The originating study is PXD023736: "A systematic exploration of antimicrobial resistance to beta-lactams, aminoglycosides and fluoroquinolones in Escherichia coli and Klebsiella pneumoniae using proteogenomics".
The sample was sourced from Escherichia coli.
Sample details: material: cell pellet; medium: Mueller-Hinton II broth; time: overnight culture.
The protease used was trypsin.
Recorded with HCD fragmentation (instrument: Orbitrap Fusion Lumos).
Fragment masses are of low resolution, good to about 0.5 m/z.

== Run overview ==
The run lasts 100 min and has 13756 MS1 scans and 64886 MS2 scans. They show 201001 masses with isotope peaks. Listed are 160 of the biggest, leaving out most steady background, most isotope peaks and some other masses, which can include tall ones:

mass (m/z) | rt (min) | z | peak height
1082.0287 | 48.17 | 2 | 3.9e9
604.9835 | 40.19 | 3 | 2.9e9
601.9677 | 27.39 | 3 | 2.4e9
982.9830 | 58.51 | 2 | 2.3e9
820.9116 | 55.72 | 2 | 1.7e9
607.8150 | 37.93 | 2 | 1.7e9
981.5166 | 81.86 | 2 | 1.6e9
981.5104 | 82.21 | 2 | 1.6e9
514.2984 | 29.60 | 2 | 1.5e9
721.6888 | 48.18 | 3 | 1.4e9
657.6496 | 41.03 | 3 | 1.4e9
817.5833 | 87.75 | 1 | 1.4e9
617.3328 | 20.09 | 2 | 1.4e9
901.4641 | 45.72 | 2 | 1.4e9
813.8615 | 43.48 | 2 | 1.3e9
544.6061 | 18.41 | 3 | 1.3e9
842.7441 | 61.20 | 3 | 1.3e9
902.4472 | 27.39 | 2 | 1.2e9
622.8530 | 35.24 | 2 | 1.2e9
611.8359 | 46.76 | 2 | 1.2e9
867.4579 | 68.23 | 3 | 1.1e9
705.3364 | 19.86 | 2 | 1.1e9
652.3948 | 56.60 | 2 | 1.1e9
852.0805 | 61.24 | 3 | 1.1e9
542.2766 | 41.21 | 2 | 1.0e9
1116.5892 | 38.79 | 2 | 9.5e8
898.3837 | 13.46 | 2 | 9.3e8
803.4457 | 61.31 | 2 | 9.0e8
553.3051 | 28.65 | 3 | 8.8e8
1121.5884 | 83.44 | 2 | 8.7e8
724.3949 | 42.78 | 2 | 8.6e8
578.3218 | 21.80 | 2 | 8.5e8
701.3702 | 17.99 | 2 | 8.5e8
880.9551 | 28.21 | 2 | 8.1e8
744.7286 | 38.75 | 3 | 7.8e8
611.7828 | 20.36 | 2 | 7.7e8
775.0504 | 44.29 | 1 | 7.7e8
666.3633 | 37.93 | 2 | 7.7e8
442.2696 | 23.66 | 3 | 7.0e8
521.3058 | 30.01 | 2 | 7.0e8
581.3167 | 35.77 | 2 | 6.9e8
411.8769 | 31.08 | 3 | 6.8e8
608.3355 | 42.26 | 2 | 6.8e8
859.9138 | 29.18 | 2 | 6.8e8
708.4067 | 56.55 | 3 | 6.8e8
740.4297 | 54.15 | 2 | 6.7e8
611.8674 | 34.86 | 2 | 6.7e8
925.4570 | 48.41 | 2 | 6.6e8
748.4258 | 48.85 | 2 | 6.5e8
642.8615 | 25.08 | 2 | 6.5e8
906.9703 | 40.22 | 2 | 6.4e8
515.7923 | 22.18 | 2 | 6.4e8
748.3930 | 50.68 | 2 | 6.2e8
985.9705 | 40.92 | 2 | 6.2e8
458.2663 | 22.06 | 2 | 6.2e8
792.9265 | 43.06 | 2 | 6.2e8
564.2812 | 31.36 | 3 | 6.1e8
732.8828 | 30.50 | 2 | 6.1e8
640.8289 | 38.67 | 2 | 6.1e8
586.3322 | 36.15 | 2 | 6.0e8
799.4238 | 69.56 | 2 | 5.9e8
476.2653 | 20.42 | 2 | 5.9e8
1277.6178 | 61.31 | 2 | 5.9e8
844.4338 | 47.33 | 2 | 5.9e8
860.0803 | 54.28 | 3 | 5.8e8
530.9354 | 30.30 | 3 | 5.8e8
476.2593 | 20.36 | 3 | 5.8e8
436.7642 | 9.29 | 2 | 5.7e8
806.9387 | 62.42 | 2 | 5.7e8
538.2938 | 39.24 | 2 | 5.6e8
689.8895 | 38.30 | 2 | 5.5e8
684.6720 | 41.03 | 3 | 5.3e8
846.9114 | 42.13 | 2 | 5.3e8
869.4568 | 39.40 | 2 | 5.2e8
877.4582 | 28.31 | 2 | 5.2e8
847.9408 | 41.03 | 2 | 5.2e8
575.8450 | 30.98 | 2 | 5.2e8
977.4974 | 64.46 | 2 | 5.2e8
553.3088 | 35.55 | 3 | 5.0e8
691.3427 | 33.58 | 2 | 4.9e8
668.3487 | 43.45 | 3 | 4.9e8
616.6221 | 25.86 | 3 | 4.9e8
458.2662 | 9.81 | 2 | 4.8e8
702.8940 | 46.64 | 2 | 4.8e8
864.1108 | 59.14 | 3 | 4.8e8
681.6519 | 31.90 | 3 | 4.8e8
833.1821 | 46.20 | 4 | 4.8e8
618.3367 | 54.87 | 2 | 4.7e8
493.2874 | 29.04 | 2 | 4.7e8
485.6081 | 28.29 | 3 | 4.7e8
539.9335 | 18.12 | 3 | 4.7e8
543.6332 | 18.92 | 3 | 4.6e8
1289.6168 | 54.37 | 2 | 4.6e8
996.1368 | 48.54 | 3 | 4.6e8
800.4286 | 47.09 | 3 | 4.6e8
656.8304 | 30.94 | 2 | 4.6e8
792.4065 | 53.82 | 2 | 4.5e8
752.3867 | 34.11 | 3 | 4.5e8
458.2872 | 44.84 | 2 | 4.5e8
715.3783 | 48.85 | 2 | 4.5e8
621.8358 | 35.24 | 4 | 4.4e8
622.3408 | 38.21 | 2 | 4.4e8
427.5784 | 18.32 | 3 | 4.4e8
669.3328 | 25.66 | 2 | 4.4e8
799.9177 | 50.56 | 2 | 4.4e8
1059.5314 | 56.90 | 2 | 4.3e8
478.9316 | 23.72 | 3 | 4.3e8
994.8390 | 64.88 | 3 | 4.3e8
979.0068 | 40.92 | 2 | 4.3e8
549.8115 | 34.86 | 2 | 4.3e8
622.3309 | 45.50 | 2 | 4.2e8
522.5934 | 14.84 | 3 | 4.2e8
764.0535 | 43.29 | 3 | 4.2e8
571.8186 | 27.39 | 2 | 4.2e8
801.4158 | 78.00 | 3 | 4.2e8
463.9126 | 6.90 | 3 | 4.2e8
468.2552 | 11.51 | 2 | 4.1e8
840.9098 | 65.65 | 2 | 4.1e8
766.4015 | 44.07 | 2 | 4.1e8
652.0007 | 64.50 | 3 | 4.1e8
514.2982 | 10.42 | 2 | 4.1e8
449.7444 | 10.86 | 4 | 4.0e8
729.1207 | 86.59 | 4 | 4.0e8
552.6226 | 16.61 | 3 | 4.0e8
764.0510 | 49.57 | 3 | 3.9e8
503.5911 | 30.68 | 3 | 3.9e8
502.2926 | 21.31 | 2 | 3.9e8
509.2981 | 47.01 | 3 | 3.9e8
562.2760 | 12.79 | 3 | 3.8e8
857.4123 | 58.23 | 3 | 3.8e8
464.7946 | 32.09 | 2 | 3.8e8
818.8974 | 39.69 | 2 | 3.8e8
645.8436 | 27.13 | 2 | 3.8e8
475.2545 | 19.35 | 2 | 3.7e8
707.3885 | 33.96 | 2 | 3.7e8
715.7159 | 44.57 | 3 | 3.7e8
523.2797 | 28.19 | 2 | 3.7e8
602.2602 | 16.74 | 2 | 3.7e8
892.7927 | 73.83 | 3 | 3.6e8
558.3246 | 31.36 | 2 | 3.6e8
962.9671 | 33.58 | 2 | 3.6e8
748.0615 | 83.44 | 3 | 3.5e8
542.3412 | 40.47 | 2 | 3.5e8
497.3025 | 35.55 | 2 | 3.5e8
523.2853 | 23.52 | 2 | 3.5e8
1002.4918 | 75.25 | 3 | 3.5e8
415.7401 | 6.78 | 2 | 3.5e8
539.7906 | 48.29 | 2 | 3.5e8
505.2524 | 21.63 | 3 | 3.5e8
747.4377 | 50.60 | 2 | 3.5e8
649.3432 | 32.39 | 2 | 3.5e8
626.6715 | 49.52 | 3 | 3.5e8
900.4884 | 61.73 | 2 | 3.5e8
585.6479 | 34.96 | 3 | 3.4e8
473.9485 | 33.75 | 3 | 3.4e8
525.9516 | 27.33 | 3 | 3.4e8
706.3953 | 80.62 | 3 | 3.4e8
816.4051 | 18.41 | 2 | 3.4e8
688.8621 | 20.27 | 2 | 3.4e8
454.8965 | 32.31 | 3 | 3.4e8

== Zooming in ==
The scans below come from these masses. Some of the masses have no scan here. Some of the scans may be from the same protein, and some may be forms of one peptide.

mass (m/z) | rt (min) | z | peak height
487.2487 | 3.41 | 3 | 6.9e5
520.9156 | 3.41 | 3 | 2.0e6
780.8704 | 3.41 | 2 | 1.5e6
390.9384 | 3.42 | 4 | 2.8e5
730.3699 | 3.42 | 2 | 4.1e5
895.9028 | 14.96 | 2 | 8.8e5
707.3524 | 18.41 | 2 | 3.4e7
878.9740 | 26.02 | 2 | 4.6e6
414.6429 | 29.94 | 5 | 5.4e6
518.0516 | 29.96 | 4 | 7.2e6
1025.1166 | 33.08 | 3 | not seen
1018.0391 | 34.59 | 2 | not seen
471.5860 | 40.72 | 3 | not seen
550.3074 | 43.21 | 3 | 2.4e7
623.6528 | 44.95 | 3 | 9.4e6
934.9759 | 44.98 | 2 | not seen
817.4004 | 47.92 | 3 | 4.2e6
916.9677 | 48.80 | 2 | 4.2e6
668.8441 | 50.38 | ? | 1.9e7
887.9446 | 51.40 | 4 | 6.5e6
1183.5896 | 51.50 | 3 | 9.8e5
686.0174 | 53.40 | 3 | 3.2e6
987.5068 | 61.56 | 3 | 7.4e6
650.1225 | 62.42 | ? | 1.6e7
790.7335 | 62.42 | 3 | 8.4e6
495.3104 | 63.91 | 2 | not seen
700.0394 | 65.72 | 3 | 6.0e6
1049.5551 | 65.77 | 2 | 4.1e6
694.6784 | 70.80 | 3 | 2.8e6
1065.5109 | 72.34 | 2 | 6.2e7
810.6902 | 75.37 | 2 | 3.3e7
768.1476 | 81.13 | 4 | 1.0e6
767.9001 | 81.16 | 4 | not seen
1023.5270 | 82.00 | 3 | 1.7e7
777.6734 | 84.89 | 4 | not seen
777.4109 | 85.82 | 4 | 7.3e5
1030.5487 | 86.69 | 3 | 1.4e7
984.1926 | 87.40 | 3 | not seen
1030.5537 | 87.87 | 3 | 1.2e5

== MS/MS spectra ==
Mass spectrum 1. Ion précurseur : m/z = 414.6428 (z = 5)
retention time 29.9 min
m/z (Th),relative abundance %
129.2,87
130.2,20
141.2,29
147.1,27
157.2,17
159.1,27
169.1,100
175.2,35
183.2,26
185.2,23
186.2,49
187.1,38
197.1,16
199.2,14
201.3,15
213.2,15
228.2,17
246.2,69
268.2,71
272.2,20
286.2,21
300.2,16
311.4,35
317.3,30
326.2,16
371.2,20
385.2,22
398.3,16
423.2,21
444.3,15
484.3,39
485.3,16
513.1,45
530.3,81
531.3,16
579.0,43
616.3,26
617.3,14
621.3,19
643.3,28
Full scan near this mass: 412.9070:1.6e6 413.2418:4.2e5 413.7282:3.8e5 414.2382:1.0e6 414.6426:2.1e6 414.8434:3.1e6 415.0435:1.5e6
Candidate: IKEASAQGKPPLDIHVLPR (0.99)
Source protein: Protein FdhE (fdhE, Q8X8B9)
Labelled peaks: y1 at 175.2; b3^2 at 186.2; y2 at 272.2; y5^2 at 311.4; b3 at 371.2; y3 at 385.2; y4 at 484.3; y4 iso1 at 485.3; y9^2 at 530.3; y10^2 at 579.0; y5 at 621.3; y11^2 at 643.3

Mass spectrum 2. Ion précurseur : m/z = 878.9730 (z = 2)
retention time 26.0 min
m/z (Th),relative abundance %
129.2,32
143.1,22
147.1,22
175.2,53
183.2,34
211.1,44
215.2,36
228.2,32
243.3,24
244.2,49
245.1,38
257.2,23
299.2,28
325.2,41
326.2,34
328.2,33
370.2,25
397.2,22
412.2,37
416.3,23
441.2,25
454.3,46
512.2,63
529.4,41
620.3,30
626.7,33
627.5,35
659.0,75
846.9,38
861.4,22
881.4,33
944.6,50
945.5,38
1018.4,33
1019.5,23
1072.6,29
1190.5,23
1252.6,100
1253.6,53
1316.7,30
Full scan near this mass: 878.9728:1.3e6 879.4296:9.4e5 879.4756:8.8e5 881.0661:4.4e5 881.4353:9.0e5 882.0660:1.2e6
Candidate: AAINAPM(+15.99)QGTAADIIKR (0.99)
Source protein: DNA polymerase I (polA, P00582)
Labelled peaks: b2 at 143.1; y1 at 175.2; a3 at 228.2; b4 at 370.2; y3 at 416.3; b5 at 441.2; y4 at 529.4; y12^2 at 659.0; y9 at 944.6; y9 iso1 at 945.5; y10 at 1072.6; y12 at 1316.7

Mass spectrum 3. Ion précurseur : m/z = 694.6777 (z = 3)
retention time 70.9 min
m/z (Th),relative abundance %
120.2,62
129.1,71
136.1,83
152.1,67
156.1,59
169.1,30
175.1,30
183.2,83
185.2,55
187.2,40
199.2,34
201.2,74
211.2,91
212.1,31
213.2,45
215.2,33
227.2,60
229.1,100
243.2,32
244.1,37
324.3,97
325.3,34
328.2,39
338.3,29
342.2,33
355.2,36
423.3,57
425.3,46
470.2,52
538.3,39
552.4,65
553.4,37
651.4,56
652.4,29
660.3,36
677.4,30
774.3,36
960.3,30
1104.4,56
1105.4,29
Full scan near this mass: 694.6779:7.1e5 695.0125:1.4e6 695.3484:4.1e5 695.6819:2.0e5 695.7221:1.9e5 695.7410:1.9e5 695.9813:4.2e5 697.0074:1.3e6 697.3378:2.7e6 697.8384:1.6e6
Candidate: LDVPLLVEVGSGENW(+3.99)DQAH (0.90)
Source protein: DNA polymerase I (polA, P00582)
Labelled peaks: y1 at 156.1; a2 at 201.2; b2-H2O at 211.2; y2 at 227.2; b2 at 229.1; b3 at 328.2; y3-NH3 at 338.3; y3 at 355.2; b4 at 425.3; y4 at 470.2; b5 at 538.3; b6 at 651.4; b6 iso1 at 652.4; y5 at 660.3; y6 at 774.3; y8 at 960.3; y10 at 1104.4; y10 iso1 at 1105.4

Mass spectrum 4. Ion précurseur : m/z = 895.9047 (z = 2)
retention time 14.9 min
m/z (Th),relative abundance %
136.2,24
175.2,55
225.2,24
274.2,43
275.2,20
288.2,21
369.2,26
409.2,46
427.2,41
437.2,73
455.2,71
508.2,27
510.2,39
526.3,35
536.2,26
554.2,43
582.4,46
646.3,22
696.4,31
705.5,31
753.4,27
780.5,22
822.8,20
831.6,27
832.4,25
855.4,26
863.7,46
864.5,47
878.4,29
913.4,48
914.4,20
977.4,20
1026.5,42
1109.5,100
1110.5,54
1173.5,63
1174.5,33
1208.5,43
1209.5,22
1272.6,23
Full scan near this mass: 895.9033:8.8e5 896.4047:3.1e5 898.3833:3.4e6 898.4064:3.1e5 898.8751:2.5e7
Candidate: ETSHVM(+15.99)LC(+57.02)GNPQM(+15.99)VR (0.99)
Source protein: Flavodoxin/ferredoxin--NADP reductase (fpr, Q8X7A2)
Labelled peaks: y1 at 175.2; y2 at 274.2; y7^2 at 409.2; a4 at 427.2; b4-H2O at 437.2; b4 at 455.2; a5 at 526.3; b5-H2O at 536.2; b5 at 554.2; y5 at 646.3; y14^2 at 831.6; y8 at 977.4

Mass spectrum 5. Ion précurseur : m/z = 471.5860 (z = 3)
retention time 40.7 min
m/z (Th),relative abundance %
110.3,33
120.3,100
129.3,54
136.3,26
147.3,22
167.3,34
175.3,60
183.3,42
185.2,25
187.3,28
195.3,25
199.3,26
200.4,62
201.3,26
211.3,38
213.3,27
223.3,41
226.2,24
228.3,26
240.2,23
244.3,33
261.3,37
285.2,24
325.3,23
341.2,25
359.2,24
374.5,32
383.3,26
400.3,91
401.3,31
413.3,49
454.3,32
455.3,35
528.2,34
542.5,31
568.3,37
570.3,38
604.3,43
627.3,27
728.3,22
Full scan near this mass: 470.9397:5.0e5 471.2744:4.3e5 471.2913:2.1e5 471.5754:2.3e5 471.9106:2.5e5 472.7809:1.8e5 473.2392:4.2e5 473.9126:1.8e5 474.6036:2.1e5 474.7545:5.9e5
Candidate: HM(+15.99)LGLFQGIPGAR (0.99)
Source protein: tRNA-dihydrouridine(20/20a) synthase (dusA, Q8X5V6)
Labelled peaks: imm(F) at 120.3; y1 at 175.3; b4^2 or y2-H2O at 228.3; b2 or y3-H2O at 285.2; y4-NH3 at 383.3; y4 at 400.3; y4 iso1 at 401.3; b4 at 455.3; b5 at 568.3; y6 at 570.3

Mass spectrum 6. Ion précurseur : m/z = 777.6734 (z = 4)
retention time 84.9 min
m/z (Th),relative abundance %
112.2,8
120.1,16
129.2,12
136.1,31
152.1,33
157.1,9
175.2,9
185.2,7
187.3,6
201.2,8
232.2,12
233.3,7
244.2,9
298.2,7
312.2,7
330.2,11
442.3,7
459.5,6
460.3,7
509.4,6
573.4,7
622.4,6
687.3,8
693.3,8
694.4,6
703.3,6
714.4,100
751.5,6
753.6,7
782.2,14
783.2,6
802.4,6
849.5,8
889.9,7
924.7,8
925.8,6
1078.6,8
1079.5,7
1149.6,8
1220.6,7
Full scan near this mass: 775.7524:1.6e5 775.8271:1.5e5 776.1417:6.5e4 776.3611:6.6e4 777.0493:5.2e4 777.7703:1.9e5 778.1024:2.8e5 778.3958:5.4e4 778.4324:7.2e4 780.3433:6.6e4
Candidate: QC(+57.02)STLINTVELATLGATLAAGGVNPLTHKR as its M+1 isotope (0.75) / QC(+57.02)STLIN(+0.98)TVELATLGATLAAGGVNPLTHKR (0.05)
Source protein: Glutaminase 1 (glsA1, Q8XD23), if the peptide is right
Labelled peaks, taking the likeliest candidate: b2-H2O^2 at 136.1; y2^2 at 152.1; y1-H2O at 157.1; y1 at 175.2; b6 at 703.3; y6 at 751.5; y15^2 at 753.6; y16^2 at 782.2; y24^3 at 802.4; y19^2 at 924.7; y10 at 1078.6; y10 iso1 at 1079.5; y11 at 1149.6; y12 at 1220.6

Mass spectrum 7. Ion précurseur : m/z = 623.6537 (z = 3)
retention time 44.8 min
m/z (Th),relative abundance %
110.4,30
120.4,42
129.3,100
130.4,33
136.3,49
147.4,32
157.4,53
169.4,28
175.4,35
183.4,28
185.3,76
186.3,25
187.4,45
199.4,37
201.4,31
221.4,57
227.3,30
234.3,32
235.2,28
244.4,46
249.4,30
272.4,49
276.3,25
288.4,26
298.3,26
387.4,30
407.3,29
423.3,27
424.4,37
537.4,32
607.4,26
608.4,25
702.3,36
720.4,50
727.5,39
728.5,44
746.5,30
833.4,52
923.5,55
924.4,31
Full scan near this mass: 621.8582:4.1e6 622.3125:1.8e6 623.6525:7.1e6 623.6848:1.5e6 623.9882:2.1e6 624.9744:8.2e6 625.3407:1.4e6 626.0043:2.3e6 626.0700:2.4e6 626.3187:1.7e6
Candidate: M(+15.99)KDIDTLISNNALW(+3.99)SK (0.90)
Source protein: Carbonic anhydrase 2 (can, P61517)
Labelled peaks: y1 at 147.4; y2 at 234.3; b2 at 276.3; y3-NH3 at 407.3; y3 at 424.4; y4 at 537.4; b6 at 720.4; b7 at 833.4; y8 at 923.5; y8 iso1 at 924.4

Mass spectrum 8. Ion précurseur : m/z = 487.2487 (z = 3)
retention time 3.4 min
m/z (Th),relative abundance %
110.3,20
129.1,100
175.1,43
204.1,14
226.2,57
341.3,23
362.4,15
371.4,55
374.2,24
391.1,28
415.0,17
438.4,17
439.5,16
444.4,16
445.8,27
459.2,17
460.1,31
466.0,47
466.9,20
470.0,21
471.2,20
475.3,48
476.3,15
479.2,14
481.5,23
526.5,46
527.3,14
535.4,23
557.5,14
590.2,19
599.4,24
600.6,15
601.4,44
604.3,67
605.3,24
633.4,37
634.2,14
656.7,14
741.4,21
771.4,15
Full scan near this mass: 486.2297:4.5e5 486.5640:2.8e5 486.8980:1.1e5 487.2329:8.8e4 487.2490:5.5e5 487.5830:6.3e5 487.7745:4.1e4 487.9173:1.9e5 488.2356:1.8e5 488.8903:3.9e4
Candidate: M(+15.99)DKQSLHETAKR (0.99)
Source protein: Uncharacterized protein YbdF (ybdF, P0AAT3)
Labelled peaks: y1 at 175.1; y6^2 at 371.4; y3 at 374.2; b3 at 391.1; y11^3 at 438.4; y4 at 475.3; y4 iso1 at 476.3; prec-H2O^3 at 481.5; y9^2 at 535.4; y10^2 at 599.4; y5 at 604.3; y5 iso1 at 605.3; y11^2 at 656.7; y6 at 741.4

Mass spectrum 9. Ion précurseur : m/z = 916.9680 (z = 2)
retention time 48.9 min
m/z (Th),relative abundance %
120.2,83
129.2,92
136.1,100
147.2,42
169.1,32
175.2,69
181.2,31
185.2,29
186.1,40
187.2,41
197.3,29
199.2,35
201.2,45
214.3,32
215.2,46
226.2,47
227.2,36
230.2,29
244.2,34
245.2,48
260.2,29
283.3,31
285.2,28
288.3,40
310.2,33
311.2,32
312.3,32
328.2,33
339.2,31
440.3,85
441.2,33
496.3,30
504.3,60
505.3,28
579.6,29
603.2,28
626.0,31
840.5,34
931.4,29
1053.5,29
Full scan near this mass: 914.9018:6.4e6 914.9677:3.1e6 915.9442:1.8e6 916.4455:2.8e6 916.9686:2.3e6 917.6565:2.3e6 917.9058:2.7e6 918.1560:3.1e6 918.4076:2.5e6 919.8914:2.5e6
Candidate: DVLM(+15.99)EHVNVLYPM(+15.99)LK (0.99)
Source protein: Glycerol-3-phosphate acyltransferase (plsB, P0A7A7)
Labelled peaks: y1-H2O at 129.2; imm(Y) at 136.1; y1 at 147.2; a2 at 187.2; b2-H2O at 197.3; b2 at 215.2; y2 at 260.2; b3-H2O at 310.2; b3 at 328.2; y7^2 at 440.3; y4 at 504.3; b7 at 840.5; b9 at 1053.5

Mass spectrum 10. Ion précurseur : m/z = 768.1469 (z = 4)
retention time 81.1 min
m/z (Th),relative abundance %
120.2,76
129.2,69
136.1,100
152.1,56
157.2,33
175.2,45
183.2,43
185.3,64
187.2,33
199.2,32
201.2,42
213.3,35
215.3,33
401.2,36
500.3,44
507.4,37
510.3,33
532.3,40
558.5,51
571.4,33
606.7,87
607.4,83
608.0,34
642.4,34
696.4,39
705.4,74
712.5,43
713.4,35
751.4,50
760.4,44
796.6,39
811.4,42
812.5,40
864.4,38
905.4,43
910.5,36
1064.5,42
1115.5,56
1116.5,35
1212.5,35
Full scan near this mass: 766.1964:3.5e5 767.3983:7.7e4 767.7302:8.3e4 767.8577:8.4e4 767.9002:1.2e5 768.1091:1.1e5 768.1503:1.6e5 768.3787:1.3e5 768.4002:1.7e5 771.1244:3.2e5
Candidate: SGVGGGILAVVPGVM(+15.99)GIAAFSPPLDEEGNSVR as its M+1 isotope (0.90)
Source protein: Glutaminase 1 (glsA1, Q8XD23)
Labelled peaks: imm(F) at 120.2; y1-H2O at 157.2; y1 at 175.2; y5 at 532.3; y10^2 at 558.5; b9 at 712.5; b10 at 811.4; y8 at 905.4; b11 at 910.5; b13 at 1064.5; y10 at 1115.5; y10 iso1 at 1116.5; y11 at 1212.5

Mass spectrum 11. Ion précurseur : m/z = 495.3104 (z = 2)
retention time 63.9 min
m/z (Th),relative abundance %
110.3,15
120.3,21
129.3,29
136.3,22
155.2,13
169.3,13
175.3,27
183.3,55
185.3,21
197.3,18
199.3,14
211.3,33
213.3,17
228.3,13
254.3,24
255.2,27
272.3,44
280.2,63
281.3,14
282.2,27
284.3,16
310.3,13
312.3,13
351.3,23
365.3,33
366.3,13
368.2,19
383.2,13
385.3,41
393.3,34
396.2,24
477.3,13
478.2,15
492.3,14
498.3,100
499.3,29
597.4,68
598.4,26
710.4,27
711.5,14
Candidate: (-17.03)-QAPLVLIPR (0.99)
Source protein: Penicillin-binding protein activator LpoA (lpoA, P45464)
Labelled peaks: a2 at 155.2; y1 at 175.3; b2 at 183.3; y2-H2O at 254.3; y2-NH3 at 255.2; y2 at 272.3; b3 at 280.2; y3-NH3 at 368.2; y3 at 385.3; b4 at 393.3; b5 at 492.3; y4 at 498.3; y4 iso1 at 499.3; y5 at 597.4; y5 iso1 at 598.4; y6 at 710.4; y6 iso1 at 711.5

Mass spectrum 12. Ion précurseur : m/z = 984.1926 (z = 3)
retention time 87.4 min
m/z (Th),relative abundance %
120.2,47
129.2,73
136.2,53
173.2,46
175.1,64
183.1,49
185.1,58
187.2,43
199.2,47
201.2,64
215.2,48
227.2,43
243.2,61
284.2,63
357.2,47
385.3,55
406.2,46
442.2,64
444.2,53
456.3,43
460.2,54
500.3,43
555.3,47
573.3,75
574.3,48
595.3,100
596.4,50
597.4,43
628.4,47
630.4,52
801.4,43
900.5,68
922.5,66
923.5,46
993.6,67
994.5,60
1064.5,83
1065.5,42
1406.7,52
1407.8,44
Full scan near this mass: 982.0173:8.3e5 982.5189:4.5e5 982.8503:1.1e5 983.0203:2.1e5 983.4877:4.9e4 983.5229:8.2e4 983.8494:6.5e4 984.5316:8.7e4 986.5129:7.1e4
Candidate: QC(+57.02)STLINTVELATLGATLAAGGVNPLTHK (0.90)
Source protein: Glutaminase 1 (glsA1, Q8XD23)
Labelled peaks: y2 at 284.2; y3 at 385.3; y5 at 595.3; y5 iso1 at 596.4; b15^2 at 801.4; y9 at 922.5; y9 iso1 at 923.5; y10 at 993.6; y11 at 1064.5; y11 iso1 at 1065.5; y15 at 1406.7; y15 iso1 at 1407.8

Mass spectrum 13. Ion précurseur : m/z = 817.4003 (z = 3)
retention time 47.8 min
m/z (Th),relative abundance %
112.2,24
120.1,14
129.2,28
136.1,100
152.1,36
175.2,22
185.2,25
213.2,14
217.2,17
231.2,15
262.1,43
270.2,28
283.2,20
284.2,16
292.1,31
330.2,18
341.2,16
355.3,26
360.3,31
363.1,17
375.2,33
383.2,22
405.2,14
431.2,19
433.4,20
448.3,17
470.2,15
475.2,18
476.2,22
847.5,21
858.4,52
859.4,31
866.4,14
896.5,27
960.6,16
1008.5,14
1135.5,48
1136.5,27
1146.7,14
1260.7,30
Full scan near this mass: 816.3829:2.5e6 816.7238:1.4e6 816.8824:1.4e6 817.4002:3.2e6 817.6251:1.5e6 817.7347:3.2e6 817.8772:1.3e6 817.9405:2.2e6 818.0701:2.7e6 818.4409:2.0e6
Candidate: AGYIALAPDGLSSVGGYPGNDDKGR (0.90)
Source protein: Putative hydrolase fragment YghX (yghX, Q7DFU6)
Labelled peaks: b2 at 129.2; imm(Y) at 136.1; y1 at 175.2; b3 at 292.1; y3 at 360.3; b4 at 405.2; a5 at 448.3; y4 at 475.2; b5 at 476.2; y17^2 at 847.5; y8 at 858.4; y8 iso1 at 859.4; y11 at 1135.5; y11 iso1 at 1136.5

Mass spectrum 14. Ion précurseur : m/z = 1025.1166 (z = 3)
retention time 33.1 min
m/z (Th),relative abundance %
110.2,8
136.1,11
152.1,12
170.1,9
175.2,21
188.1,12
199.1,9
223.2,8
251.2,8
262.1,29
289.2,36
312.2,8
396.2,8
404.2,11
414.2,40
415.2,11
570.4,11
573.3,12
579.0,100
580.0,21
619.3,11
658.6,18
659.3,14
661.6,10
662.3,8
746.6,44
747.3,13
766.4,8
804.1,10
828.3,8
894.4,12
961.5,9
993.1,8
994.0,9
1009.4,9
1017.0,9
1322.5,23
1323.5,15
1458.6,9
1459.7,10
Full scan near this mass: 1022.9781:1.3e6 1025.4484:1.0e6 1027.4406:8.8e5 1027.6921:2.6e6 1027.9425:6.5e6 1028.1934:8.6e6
Candidate: ATTDSGM(+15.99)TTNNPTLQTTPTDDQFTNN(+0.98)GGR (0.90)
Source protein: Penicillin-binding protein activator LpoA (lpoA, P45464)
Labelled peaks: y1 at 175.2; y3 at 289.2; y4 at 404.2; y6 at 619.3; y7 at 766.4; y8 at 894.4; y9 at 1009.4; y12 at 1322.5; y12 iso1 at 1323.5

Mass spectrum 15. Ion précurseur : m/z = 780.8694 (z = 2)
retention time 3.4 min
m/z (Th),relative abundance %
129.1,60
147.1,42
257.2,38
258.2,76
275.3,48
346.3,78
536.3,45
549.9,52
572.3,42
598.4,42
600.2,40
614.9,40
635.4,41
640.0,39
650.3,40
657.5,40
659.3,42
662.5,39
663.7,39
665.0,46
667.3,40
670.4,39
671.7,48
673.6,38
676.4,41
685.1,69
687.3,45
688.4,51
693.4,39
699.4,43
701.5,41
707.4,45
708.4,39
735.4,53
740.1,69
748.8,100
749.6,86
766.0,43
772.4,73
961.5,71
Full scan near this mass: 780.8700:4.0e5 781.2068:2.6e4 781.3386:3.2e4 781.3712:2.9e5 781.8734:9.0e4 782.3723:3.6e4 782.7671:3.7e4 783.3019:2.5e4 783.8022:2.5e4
Candidate: M(+15.99)ADEHGTDKTIAQK (0.99)
Source protein: Glycerol-3-phosphate acyltransferase (plsB, P0A7A7)
Labelled peaks: y1-H2O at 129.1; y1 at 147.1; y2-H2O at 257.2; y2 at 275.3; y3 at 346.3; y10^2 at 549.9; b5 at 600.2; y6 at 688.4; y13^2 at 707.4; y9 at 961.5

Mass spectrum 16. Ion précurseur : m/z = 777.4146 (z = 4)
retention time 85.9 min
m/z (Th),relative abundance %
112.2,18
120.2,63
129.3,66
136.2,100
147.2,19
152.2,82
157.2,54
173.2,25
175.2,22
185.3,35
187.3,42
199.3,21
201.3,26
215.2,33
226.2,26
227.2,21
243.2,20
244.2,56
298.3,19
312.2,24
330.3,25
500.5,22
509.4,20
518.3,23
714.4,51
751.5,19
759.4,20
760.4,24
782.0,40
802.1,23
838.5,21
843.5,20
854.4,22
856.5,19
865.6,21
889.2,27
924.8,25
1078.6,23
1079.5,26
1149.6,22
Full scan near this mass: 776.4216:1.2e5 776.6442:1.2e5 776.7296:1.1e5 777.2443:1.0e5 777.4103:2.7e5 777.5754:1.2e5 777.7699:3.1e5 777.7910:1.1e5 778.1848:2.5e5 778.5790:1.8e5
Against scan 12, the neutral mass is about 156.07 Da heavier. Shifted by that mass: that scan's y5 to 751.5 (y6 here), y9 to 1078.6 (y10 here), y10 to 1149.6 (y11 here).
Candidate: QC(+57.02)STLINTVELATLGATLAAGGVNPLTHKR (0.90)
Source protein: Glutaminase 1 (glsA1, Q8XD23)
Labelled peaks: y2^2 at 152.2; y1-H2O at 157.2; y1 at 175.2; b9^2 at 509.4; y6 at 751.5; y16^2 at 782.0; y17^2 at 838.5; y7 at 865.6; y18^2 at 889.2; y19^2 at 924.8; y10 at 1078.6; y11 at 1149.6

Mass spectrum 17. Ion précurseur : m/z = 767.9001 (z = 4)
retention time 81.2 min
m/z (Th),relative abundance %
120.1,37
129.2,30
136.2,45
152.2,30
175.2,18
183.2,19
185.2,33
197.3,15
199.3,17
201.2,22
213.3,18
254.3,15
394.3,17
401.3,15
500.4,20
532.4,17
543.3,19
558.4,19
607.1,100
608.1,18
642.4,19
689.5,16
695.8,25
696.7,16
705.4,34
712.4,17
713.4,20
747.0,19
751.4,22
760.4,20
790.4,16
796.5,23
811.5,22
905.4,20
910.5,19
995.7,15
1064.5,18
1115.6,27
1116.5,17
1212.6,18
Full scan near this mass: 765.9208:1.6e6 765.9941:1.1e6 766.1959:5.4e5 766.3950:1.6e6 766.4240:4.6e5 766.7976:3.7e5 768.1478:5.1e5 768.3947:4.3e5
Candidate: SGVGGGILAVVPGVM(+15.99)GIAAFSPPLDEEGNSVR (0.90)
Source protein: Glutaminase 1 (glsA1, Q8XD23)
Labelled peaks: imm(F) at 120.1; y1 at 175.2; y5 at 532.4; y10^2 at 558.4; y11^2 at 607.1; b9 at 712.4; y7 at 790.4; b10 at 811.5; y8 at 905.4; b11 at 910.5; b13 at 1064.5; y10 at 1115.6; y10 iso1 at 1116.5; y11 at 1212.6

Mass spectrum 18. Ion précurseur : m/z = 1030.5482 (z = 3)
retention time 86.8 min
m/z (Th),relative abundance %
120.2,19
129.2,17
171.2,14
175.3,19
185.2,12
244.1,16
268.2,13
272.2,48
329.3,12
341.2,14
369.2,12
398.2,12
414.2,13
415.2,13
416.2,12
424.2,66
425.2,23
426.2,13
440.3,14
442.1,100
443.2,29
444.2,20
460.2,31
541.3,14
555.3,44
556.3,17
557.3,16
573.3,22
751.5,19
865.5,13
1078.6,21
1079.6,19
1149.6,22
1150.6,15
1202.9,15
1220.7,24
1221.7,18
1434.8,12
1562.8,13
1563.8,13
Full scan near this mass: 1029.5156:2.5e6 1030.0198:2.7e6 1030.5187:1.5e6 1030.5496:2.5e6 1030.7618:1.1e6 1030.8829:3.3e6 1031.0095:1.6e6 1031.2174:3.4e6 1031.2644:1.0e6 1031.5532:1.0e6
Relative to scan 16, this peptide measures about 17.01 Da lighter. Shared peaks include that scan's y1, y6, y7, y10 and y11.
Candidate: (-17.03)-QC(+57.02)STLINTVELATLGATLAAGGVNPLTHKR (0.90)
Source protein: Glutaminase 1 (glsA1, Q8XD23)
Labelled peaks: y1 at 175.3; a2 at 244.1; b2 at 272.2; y3 at 440.3; b4-H2O at 442.1; b4 at 460.2; y4 at 541.3; b5-H2O at 555.3; b5 at 573.3; y6 at 751.5; y7 at 865.5; y10 at 1078.6; y11 at 1149.6; y11 iso1 at 1150.6; y24^2 at 1202.9; y12 at 1220.7; y12 iso1 at 1221.7; y14 at 1434.8; y16 at 1562.8; y16 iso1 at 1563.8

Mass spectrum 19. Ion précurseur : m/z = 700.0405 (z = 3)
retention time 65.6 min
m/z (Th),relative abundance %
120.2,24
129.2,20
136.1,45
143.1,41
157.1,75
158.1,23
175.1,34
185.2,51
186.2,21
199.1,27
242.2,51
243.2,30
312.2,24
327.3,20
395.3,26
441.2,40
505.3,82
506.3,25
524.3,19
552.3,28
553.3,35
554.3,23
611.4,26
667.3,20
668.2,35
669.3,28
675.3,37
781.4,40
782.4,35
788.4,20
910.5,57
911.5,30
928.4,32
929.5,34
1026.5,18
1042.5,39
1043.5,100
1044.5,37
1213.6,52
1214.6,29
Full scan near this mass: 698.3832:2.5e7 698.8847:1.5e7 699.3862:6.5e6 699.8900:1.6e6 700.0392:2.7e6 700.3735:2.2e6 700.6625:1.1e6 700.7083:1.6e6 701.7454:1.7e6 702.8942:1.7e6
Candidate: IPALIESGELESAIGLPM(+15.99)NK (0.90)
Source protein: Flavodoxin/ferredoxin--NADP reductase (fpr, Q8X7A2)
Labelled peaks: y1-H2O at 129.2; b4 at 395.3; y4 at 505.3; y4 iso1 at 506.3; b12-H2O^2 at 611.4; y6 at 675.3; b8 at 781.4; y7 at 788.4; b9 at 910.5; b9 iso1 at 911.5

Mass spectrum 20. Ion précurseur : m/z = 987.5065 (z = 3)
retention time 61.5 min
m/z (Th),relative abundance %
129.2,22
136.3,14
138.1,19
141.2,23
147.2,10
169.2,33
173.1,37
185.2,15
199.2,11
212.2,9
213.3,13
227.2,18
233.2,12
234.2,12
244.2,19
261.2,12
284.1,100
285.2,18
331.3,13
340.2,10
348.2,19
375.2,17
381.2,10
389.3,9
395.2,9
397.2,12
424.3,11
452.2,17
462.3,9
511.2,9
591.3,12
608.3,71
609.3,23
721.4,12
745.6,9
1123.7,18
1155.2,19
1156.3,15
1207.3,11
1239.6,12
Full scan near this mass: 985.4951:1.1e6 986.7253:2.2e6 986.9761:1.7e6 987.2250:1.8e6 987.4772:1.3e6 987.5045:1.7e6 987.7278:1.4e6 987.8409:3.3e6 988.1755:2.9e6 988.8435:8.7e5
Candidate: SIPADPAPELGLDTSRPIM(+15.99)YVLPYNSK (0.90)
Source protein: Glycerol-3-phosphate acyltransferase (plsB, P0A7A7)
Labelled peaks: y1-H2O at 129.2; imm(Y) at 136.3; y1 at 147.2; a2 at 173.1; y3-NH3 at 331.3; y3 at 348.2; y4 at 511.2; y5-NH3 at 591.3; y5 at 608.3; y5 iso1 at 609.3; y6 at 721.4; y20^2 at 1155.2; y22^2 at 1239.6

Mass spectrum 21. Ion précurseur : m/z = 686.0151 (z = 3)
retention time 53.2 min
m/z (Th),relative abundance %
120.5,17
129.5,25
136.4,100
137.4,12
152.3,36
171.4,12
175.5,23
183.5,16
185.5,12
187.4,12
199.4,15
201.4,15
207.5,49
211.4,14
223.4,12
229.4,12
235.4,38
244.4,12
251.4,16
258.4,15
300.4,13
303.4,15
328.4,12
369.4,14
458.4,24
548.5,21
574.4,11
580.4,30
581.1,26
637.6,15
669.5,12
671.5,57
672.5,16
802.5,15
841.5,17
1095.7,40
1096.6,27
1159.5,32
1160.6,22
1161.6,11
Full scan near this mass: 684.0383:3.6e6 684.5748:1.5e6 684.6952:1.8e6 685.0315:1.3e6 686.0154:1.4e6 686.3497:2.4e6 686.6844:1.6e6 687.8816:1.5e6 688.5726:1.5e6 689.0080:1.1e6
Candidate: YAADLSYLPLM(+15.99)QELEKR (0.90)
Source protein: Flavodoxin/ferredoxin--NADP reductase (fpr, Q8X7A2)
Labelled peaks: imm(Y) at 136.4; y2^2 at 152.3; y1 at 175.5; a2 at 207.5; b4^2 at 211.4; b2 at 235.4; y2 at 303.4; y9^2 at 580.4; y6 at 802.5; y9 at 1159.5; y9 iso1 at 1160.6

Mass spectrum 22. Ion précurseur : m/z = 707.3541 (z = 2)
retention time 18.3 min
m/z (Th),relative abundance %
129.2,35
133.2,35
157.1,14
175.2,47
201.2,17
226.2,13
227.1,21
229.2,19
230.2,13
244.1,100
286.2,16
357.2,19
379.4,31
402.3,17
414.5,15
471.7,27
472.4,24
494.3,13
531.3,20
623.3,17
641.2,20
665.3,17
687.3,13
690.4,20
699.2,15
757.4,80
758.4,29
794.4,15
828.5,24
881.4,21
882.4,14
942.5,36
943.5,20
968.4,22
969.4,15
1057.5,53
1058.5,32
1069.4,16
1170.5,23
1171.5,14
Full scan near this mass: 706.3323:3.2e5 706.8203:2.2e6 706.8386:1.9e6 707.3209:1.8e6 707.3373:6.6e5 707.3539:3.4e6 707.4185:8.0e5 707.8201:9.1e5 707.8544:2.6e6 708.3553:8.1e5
Candidate: none found

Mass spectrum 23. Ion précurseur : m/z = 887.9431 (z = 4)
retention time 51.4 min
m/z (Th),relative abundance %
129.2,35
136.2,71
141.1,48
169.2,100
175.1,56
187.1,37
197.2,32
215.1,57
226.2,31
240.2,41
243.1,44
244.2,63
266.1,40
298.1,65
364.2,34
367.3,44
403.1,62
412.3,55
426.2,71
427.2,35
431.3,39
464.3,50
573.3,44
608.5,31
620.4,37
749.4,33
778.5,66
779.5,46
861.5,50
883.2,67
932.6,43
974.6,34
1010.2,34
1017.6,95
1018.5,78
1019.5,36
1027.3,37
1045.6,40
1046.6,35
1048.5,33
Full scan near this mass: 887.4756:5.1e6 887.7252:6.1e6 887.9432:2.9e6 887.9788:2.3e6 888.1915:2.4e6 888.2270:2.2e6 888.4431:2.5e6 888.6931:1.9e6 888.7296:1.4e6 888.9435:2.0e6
Candidate: ILHIQQQLAGEQVALSDEVNQSEQTTNFHNR as its M+1 isotope (0.45) / ILHIQQQLAGEQVALSDEVNQSEQTTN(+0.98)FHNR (0.10) / ILHIQQQLAGEQVALSDEVN(+0.98)QSEQTTNFHNR (0.10)
Source protein: a variant or close relative of Glutaminase 1 (glsA1, Q8XD23), if the peptide is right
Labelled peaks, taking the likeliest candidate: y1 at 175.1; b3 at 364.2; b6^2 at 367.3; y3 at 426.2; b7^2 at 431.3; y4 at 573.3; b7 at 861.5; prec-H2O^4 at 883.2; b8 at 974.6; y17^2 at 1010.2; y8 at 1017.6; y8 iso1 at 1018.5; b9 or y18^2 at 1045.6

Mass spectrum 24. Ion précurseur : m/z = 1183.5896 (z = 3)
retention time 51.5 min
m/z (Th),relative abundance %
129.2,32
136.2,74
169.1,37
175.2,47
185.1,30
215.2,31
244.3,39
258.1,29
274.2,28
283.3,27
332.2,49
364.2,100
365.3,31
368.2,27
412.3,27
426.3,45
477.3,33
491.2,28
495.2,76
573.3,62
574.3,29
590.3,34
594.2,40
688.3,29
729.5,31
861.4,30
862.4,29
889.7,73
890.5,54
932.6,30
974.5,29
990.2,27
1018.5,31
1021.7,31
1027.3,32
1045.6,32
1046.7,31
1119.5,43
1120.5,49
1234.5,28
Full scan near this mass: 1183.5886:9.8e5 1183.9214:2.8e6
Candidate: ILHIQQQLAGEQVALSDEVNQSEQTTN(+0.98)FHNR (0.80) / ILHIQQQLAGEQVALSDEVNQSEQTTNFHN(+0.98)R (0.05)
Source protein: a variant or close relative of Glutaminase 1 (glsA1, Q8XD23)
Labelled peaks, taking the likeliest candidate: y1 at 175.2; b3 at 364.2; b3 iso1 at 365.3; y3 at 426.3; b4 at 477.3; y4 at 573.3; y4 iso1 at 574.3; y5 at 688.3; b7 at 861.4; b8 at 974.5; y8 at 1018.5; b9 at 1045.6; y10 at 1234.5

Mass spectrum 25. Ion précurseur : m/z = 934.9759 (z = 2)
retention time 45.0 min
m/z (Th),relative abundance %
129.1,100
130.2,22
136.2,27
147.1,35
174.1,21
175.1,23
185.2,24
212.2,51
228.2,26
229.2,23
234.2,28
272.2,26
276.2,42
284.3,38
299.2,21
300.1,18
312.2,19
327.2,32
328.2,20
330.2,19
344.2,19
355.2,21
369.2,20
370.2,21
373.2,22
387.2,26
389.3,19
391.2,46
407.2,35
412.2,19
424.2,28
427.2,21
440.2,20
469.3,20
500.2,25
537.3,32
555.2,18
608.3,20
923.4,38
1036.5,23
The same neutral mass as scan 7, at another charge and at about the same time. The peaks in common include that scan's b2, y1, y2, y3, y4 and y8.
Candidate: M(+15.99)KDIDTLISNNALW(+3.99)SK (0.90)
Source protein: Carbonic anhydrase 2 (can, P61517)
Labelled peaks: y1-H2O at 129.1; y1 at 147.1; y2 at 234.2; b2 at 276.2; b3-H2O at 373.2; b3 at 391.2; y3-NH3 at 407.2; y3 at 424.2; y4 at 537.3; y5 at 608.3; y8 at 923.4; y9 at 1036.5

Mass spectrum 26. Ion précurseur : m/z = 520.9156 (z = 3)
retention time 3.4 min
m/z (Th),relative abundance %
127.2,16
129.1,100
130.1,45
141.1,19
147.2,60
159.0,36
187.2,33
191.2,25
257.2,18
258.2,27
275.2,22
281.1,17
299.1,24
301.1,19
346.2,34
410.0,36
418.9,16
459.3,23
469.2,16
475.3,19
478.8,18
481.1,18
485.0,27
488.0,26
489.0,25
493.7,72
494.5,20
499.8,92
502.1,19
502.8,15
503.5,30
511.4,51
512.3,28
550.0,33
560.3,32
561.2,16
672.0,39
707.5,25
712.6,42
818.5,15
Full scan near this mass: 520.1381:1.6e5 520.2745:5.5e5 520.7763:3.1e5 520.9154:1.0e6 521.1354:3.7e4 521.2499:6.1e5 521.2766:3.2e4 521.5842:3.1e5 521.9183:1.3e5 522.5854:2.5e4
Same neutral mass as scan 15, at another charge and at about the same time. Shared peaks include scan 15's y1, y2, y3, y10^2 and y13^2.
Candidate: M(+15.99)ADEHGTDKTIAQK (0.99)
Source protein: Glycerol-3-phosphate acyltransferase (plsB, P0A7A7)
Labelled peaks: y1-H2O at 129.1; y1 at 147.2; a2 at 191.2; y2-H2O at 257.2; y2-NH3 at 258.2; y2 at 275.2; b5^2 at 301.1; y3 at 346.2; y11^3 at 410.0; y4 at 459.3; y10^2 at 550.0; y5 at 560.3; y12^2 at 672.0; y13^2 at 707.5

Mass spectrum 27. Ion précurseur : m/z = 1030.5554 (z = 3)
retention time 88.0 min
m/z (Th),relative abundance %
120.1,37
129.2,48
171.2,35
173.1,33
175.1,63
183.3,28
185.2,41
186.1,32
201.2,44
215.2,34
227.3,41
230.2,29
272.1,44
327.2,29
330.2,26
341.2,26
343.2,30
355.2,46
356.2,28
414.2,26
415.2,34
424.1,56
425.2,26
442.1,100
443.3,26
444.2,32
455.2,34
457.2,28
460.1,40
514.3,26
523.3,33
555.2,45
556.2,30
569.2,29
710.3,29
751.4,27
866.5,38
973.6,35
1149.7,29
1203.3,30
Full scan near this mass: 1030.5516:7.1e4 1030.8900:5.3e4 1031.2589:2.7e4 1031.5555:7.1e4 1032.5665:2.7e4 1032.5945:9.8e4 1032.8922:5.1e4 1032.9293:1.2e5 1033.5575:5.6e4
Same precursor as scan 18. Shared peaks include that scan's b2, b4, y1, y6 and y11.
Candidate: (-17.03)-QC(+57.02)STLINTVELATLGATLAAGGVNPLTHKR (0.60)
Source protein: Glutaminase 1 (glsA1, Q8XD23), if the peptide is right
Labelled peaks: y1 at 175.1; b2 at 272.1; b3-H2O at 341.2; b4-H2O at 442.1; b4-H2O iso1 at 443.3; b4 at 460.1; b5-H2O at 555.2; y6 at 751.4; y11 at 1149.7

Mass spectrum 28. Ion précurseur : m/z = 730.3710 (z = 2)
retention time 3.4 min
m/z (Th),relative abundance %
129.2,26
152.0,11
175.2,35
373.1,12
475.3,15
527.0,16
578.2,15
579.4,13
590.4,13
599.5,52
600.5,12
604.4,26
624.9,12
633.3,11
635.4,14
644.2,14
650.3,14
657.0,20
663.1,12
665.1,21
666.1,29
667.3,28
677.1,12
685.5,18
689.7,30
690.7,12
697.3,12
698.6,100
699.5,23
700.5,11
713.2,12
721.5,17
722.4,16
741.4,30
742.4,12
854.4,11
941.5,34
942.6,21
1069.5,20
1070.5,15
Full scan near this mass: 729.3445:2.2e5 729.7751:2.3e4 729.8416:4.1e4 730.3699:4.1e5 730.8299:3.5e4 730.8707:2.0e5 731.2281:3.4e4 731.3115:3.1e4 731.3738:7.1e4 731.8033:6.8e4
Same neutral mass as scan 8, in a different charge state and at about the same time. The peaks in common include scan 8's y1, y4, y5, y6, y10^2 and y11^2.
Candidate: M(+15.99)DKQSLHETAKR (0.99)
Source protein: Uncharacterized protein YbdF (ybdF, P0AAT3)
Labelled peaks: y1 at 175.2; b3-H2O at 373.1; y4 at 475.3; a5 at 578.2; y10^2 at 599.5; y5 at 604.4; y11^2 at 657.0; prec-H2O^2 at 721.5; y6 at 741.4; y6 iso1 at 742.4; y7 at 854.4; y8 at 941.5; y8 iso1 at 942.6; y9 at 1069.5; y9 iso1 at 1070.5

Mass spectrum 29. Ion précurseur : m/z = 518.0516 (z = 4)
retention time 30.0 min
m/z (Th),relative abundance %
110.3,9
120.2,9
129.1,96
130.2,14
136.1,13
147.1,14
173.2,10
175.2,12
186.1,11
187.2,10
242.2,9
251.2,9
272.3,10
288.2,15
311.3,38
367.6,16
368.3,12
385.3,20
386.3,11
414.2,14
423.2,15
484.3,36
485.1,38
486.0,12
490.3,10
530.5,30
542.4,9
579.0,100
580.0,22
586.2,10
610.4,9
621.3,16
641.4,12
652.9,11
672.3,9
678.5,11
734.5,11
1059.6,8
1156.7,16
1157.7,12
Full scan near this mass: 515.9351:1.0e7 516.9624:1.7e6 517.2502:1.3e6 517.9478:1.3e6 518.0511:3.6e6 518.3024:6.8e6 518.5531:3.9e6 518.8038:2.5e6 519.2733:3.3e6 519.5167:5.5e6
The same neutral mass as scan 1, in a different charge state and at about the same time. The peaks in common include scan 1's y1, y2, y3, y4, y5, y5^2, y9^2 and y10^2.
Candidate: IKEASAQGKPPLDIHVLPR (0.99)
Source protein: Protein FdhE (fdhE, Q8X8B9)
Labelled peaks: imm(H) at 110.3; y1 at 175.2; b3^2 at 186.1; b2 at 242.2; y2 at 272.3; y5^2 at 311.3; y3 at 385.3; a4 at 414.2; y4 at 484.3; y9^2 at 530.5; y10^2 at 579.0; y5 at 621.3; y18^3 at 652.9; y6 at 734.5; y9 at 1059.6; y10 at 1156.7; y10 iso1 at 1157.7

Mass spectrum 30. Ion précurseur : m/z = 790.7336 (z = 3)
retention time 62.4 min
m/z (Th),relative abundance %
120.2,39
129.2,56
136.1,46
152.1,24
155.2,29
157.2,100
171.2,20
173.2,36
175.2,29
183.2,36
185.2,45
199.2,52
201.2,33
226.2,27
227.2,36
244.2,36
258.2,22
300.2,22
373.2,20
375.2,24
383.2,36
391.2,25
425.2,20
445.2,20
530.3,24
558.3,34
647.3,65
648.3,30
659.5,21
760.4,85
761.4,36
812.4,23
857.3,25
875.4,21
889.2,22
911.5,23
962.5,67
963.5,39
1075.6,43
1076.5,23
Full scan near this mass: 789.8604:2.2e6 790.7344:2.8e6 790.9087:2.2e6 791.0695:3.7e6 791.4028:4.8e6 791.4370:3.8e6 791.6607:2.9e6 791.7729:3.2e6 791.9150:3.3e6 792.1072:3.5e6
Candidate: unidentified

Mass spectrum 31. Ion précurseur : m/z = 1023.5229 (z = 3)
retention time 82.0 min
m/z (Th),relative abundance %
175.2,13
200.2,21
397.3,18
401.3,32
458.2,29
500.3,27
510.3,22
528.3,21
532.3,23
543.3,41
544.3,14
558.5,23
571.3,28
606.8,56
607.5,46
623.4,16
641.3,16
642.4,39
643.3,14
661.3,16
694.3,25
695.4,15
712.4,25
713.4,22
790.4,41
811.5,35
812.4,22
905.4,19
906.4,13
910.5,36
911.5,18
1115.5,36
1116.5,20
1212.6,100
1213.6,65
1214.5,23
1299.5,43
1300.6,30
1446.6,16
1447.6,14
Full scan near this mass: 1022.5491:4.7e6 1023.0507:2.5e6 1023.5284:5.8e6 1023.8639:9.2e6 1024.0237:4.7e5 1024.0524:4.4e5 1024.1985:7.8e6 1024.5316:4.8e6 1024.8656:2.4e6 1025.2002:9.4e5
The same neutral mass as scan 17, at another charge. Recurring here: that scan's y1, y5, y7, y8, y10, y10^2, y11 and y11^2.
Candidate: SGVGGGILAVVPGVM(+15.99)GIAAFSPPLDEEGNSVR (0.90)
Source protein: Glutaminase 1 (glsA1, Q8XD23)
Labelled peaks: y1 at 175.2; y4-NH3 at 458.2; a7 at 500.3; b7-H2O at 510.3; b7 at 528.3; y5 at 532.3; y10^2 at 558.5; y11^2 at 606.8; b8-H2O at 623.4; b8 at 641.3; y6 at 661.3; b9-H2O at 694.3; b9-H2O iso1 at 695.4; b9 at 712.4; y7 at 790.4; b10 at 811.5; b10 iso1 at 812.4; y8 at 905.4; y8 iso1 at 906.4; b11 at 910.5; b11 iso1 at 911.5; y10 at 1115.5; y10 iso1 at 1116.5; y11 at 1212.6; y11 iso1 at 1213.6; y12 at 1299.5; y12 iso1 at 1300.6; y13 at 1446.6; y13 iso1 at 1447.6

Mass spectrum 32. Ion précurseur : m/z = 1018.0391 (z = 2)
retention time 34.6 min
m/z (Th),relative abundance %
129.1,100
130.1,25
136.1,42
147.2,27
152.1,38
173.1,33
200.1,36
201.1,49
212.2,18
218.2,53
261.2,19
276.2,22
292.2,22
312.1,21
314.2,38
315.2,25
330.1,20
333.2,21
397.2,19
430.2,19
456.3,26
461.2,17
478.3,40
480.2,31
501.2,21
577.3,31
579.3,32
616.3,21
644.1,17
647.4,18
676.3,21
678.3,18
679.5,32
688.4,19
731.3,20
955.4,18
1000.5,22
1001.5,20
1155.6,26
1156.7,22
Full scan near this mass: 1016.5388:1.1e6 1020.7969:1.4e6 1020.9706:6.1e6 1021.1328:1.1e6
Candidate: SLIM(+15.99)QYKPTHAAVVFDAK (0.99)
Source protein: DNA polymerase I (polA, P00582)
Labelled peaks: y1-H2O at 129.1; imm(Y) at 136.1; y1 at 147.2; a2 at 173.1; y2-H2O at 200.1; b2 at 201.1; y2 at 218.2; b3 at 314.2; y3 at 333.2; b4 at 461.2; y4 at 480.2; y5 at 579.3; b11^2 at 644.1; y6 at 678.3; b12^2 at 679.5; y7-H2O at 731.3; y11 at 1155.6; y11 iso1 at 1156.7

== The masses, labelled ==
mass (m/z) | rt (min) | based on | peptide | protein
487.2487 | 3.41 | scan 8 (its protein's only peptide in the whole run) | M(+15.99)DKQSLHETAKR | ybdF (rests on one peptide)
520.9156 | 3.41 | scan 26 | M(+15.99)ADEHGTDKTIAQK | plsB
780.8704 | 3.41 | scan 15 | M(+15.99)ADEHGTDKTIAQK | plsB
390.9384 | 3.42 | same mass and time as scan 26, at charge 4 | M(+15.99)ADEHGTDKTIAQK | plsB
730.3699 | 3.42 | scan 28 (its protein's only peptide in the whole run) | M(+15.99)DKQSLHETAKR | ybdF (rests on one peptide)
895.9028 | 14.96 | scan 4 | ETSHVM(+15.99)LC(+57.02)GNPQM(+15.99)VR | fpr
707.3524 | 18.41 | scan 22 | unlabelled | -
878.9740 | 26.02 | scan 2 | AAINAPM(+15.99)QGTAADIIKR | polA
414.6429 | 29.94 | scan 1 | IKEASAQGKPPLDIHVLPR | fdhE
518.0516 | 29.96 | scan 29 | IKEASAQGKPPLDIHVLPR | fdhE
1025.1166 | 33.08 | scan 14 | ATTDSGM(+15.99)TTNNPTLQTTPTDDQFTNN(+0.98)GGR | lpoA
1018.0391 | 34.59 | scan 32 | SLIM(+15.99)QYKPTHAAVVFDAK | polA
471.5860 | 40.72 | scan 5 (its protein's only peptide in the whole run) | HM(+15.99)LGLFQGIPGAR | dusA (rests on one peptide)
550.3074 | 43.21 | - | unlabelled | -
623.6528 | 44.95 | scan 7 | M(+15.99)KDIDTLISNNALW(+3.99)SK | can
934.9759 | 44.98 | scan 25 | M(+15.99)KDIDTLISNNALW(+3.99)SK | can
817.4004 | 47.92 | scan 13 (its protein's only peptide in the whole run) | AGYIALAPDGLSSVGGYPGNDDKGR | yghX (rests on one peptide)
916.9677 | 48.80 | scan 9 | DVLM(+15.99)EHVNVLYPM(+15.99)LK | plsB
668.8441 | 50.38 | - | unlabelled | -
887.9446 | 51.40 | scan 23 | ILHIQQQLAGEQVALSDEVNQSEQTTNFHNR as its M+1 isotope (only a guess) | a variant or close relative of glsA1, if the peptide is right
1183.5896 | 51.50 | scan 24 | ILHIQQQLAGEQVALSDEVNQSEQTTN(+0.98)FHNR (site uncertain) | a variant or close relative of glsA1
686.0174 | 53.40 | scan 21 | YAADLSYLPLM(+15.99)QELEKR | fpr
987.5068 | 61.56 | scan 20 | SIPADPAPELGLDTSRPIM(+15.99)YVLPYNSK | plsB
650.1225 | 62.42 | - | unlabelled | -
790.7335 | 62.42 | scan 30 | unlabelled | -
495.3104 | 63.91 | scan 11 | (-17.03)-QAPLVLIPR | lpoA
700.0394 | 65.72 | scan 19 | IPALIESGELESAIGLPM(+15.99)NK | fpr
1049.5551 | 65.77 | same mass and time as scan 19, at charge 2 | IPALIESGELESAIGLPM(+15.99)NK | fpr
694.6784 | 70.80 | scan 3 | LDVPLLVEVGSGENW(+3.99)DQAH | polA
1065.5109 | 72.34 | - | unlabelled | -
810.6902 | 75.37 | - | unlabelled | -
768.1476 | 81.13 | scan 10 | SGVGGGILAVVPGVM(+15.99)GIAAFSPPLDEEGNSVR as its M+1 isotope | glsA1
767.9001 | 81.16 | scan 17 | SGVGGGILAVVPGVM(+15.99)GIAAFSPPLDEEGNSVR | glsA1
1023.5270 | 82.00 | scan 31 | SGVGGGILAVVPGVM(+15.99)GIAAFSPPLDEEGNSVR | glsA1
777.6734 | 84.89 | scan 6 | QC(+57.02)STLINTVELATLGATLAAGGVNPLTHKR as its M+1 isotope (uncertain) | glsA1, if the peptide is right
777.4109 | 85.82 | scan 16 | QC(+57.02)STLINTVELATLGATLAAGGVNPLTHKR | glsA1
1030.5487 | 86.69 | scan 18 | (-17.03)-QC(+57.02)STLINTVELATLGATLAAGGVNPLTHKR | glsA1
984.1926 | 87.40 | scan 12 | QC(+57.02)STLINTVELATLGATLAAGGVNPLTHK | glsA1
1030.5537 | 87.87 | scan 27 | (-17.03)-QC(+57.02)STLINTVELATLGATLAAGGVNPLTHKR (uncertain) | glsA1, if the peptide is right

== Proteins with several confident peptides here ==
- Scans 2, 3 and 32: 3 peptides of DNA polymerase I (polA, P00582). These scans cover residues 48-65, 842-858 and 910-928 of its 928 residues.
- Scans 4, 19 and 21: 3 peptides of Flavodoxin/ferredoxin--NADP reductase (fpr, Q8X7A2). These scans cover residues 145-161 and 185-219 of its 248 residues.
- Scans 9, 15, 20 and 26: 3 peptides of Glycerol-3-phosphate acyltransferase (plsB, P0A7A7). These scans cover residues 24-50, 176-189 and 636-650 of its 807 residues.
- Scans 10, 12, 16, 17, 18, 24 and 31: 4 peptides of Glutaminase 1 (glsA1, Q8XD23) or of its close relatives. Scans 6, 23 and 27 may belong here too.
- Scans 11 and 14: 2 peptides of Penicillin-binding protein activator LpoA (lpoA, P45464). These scans cover residues 443-451 and 506-534 of its 678 residues.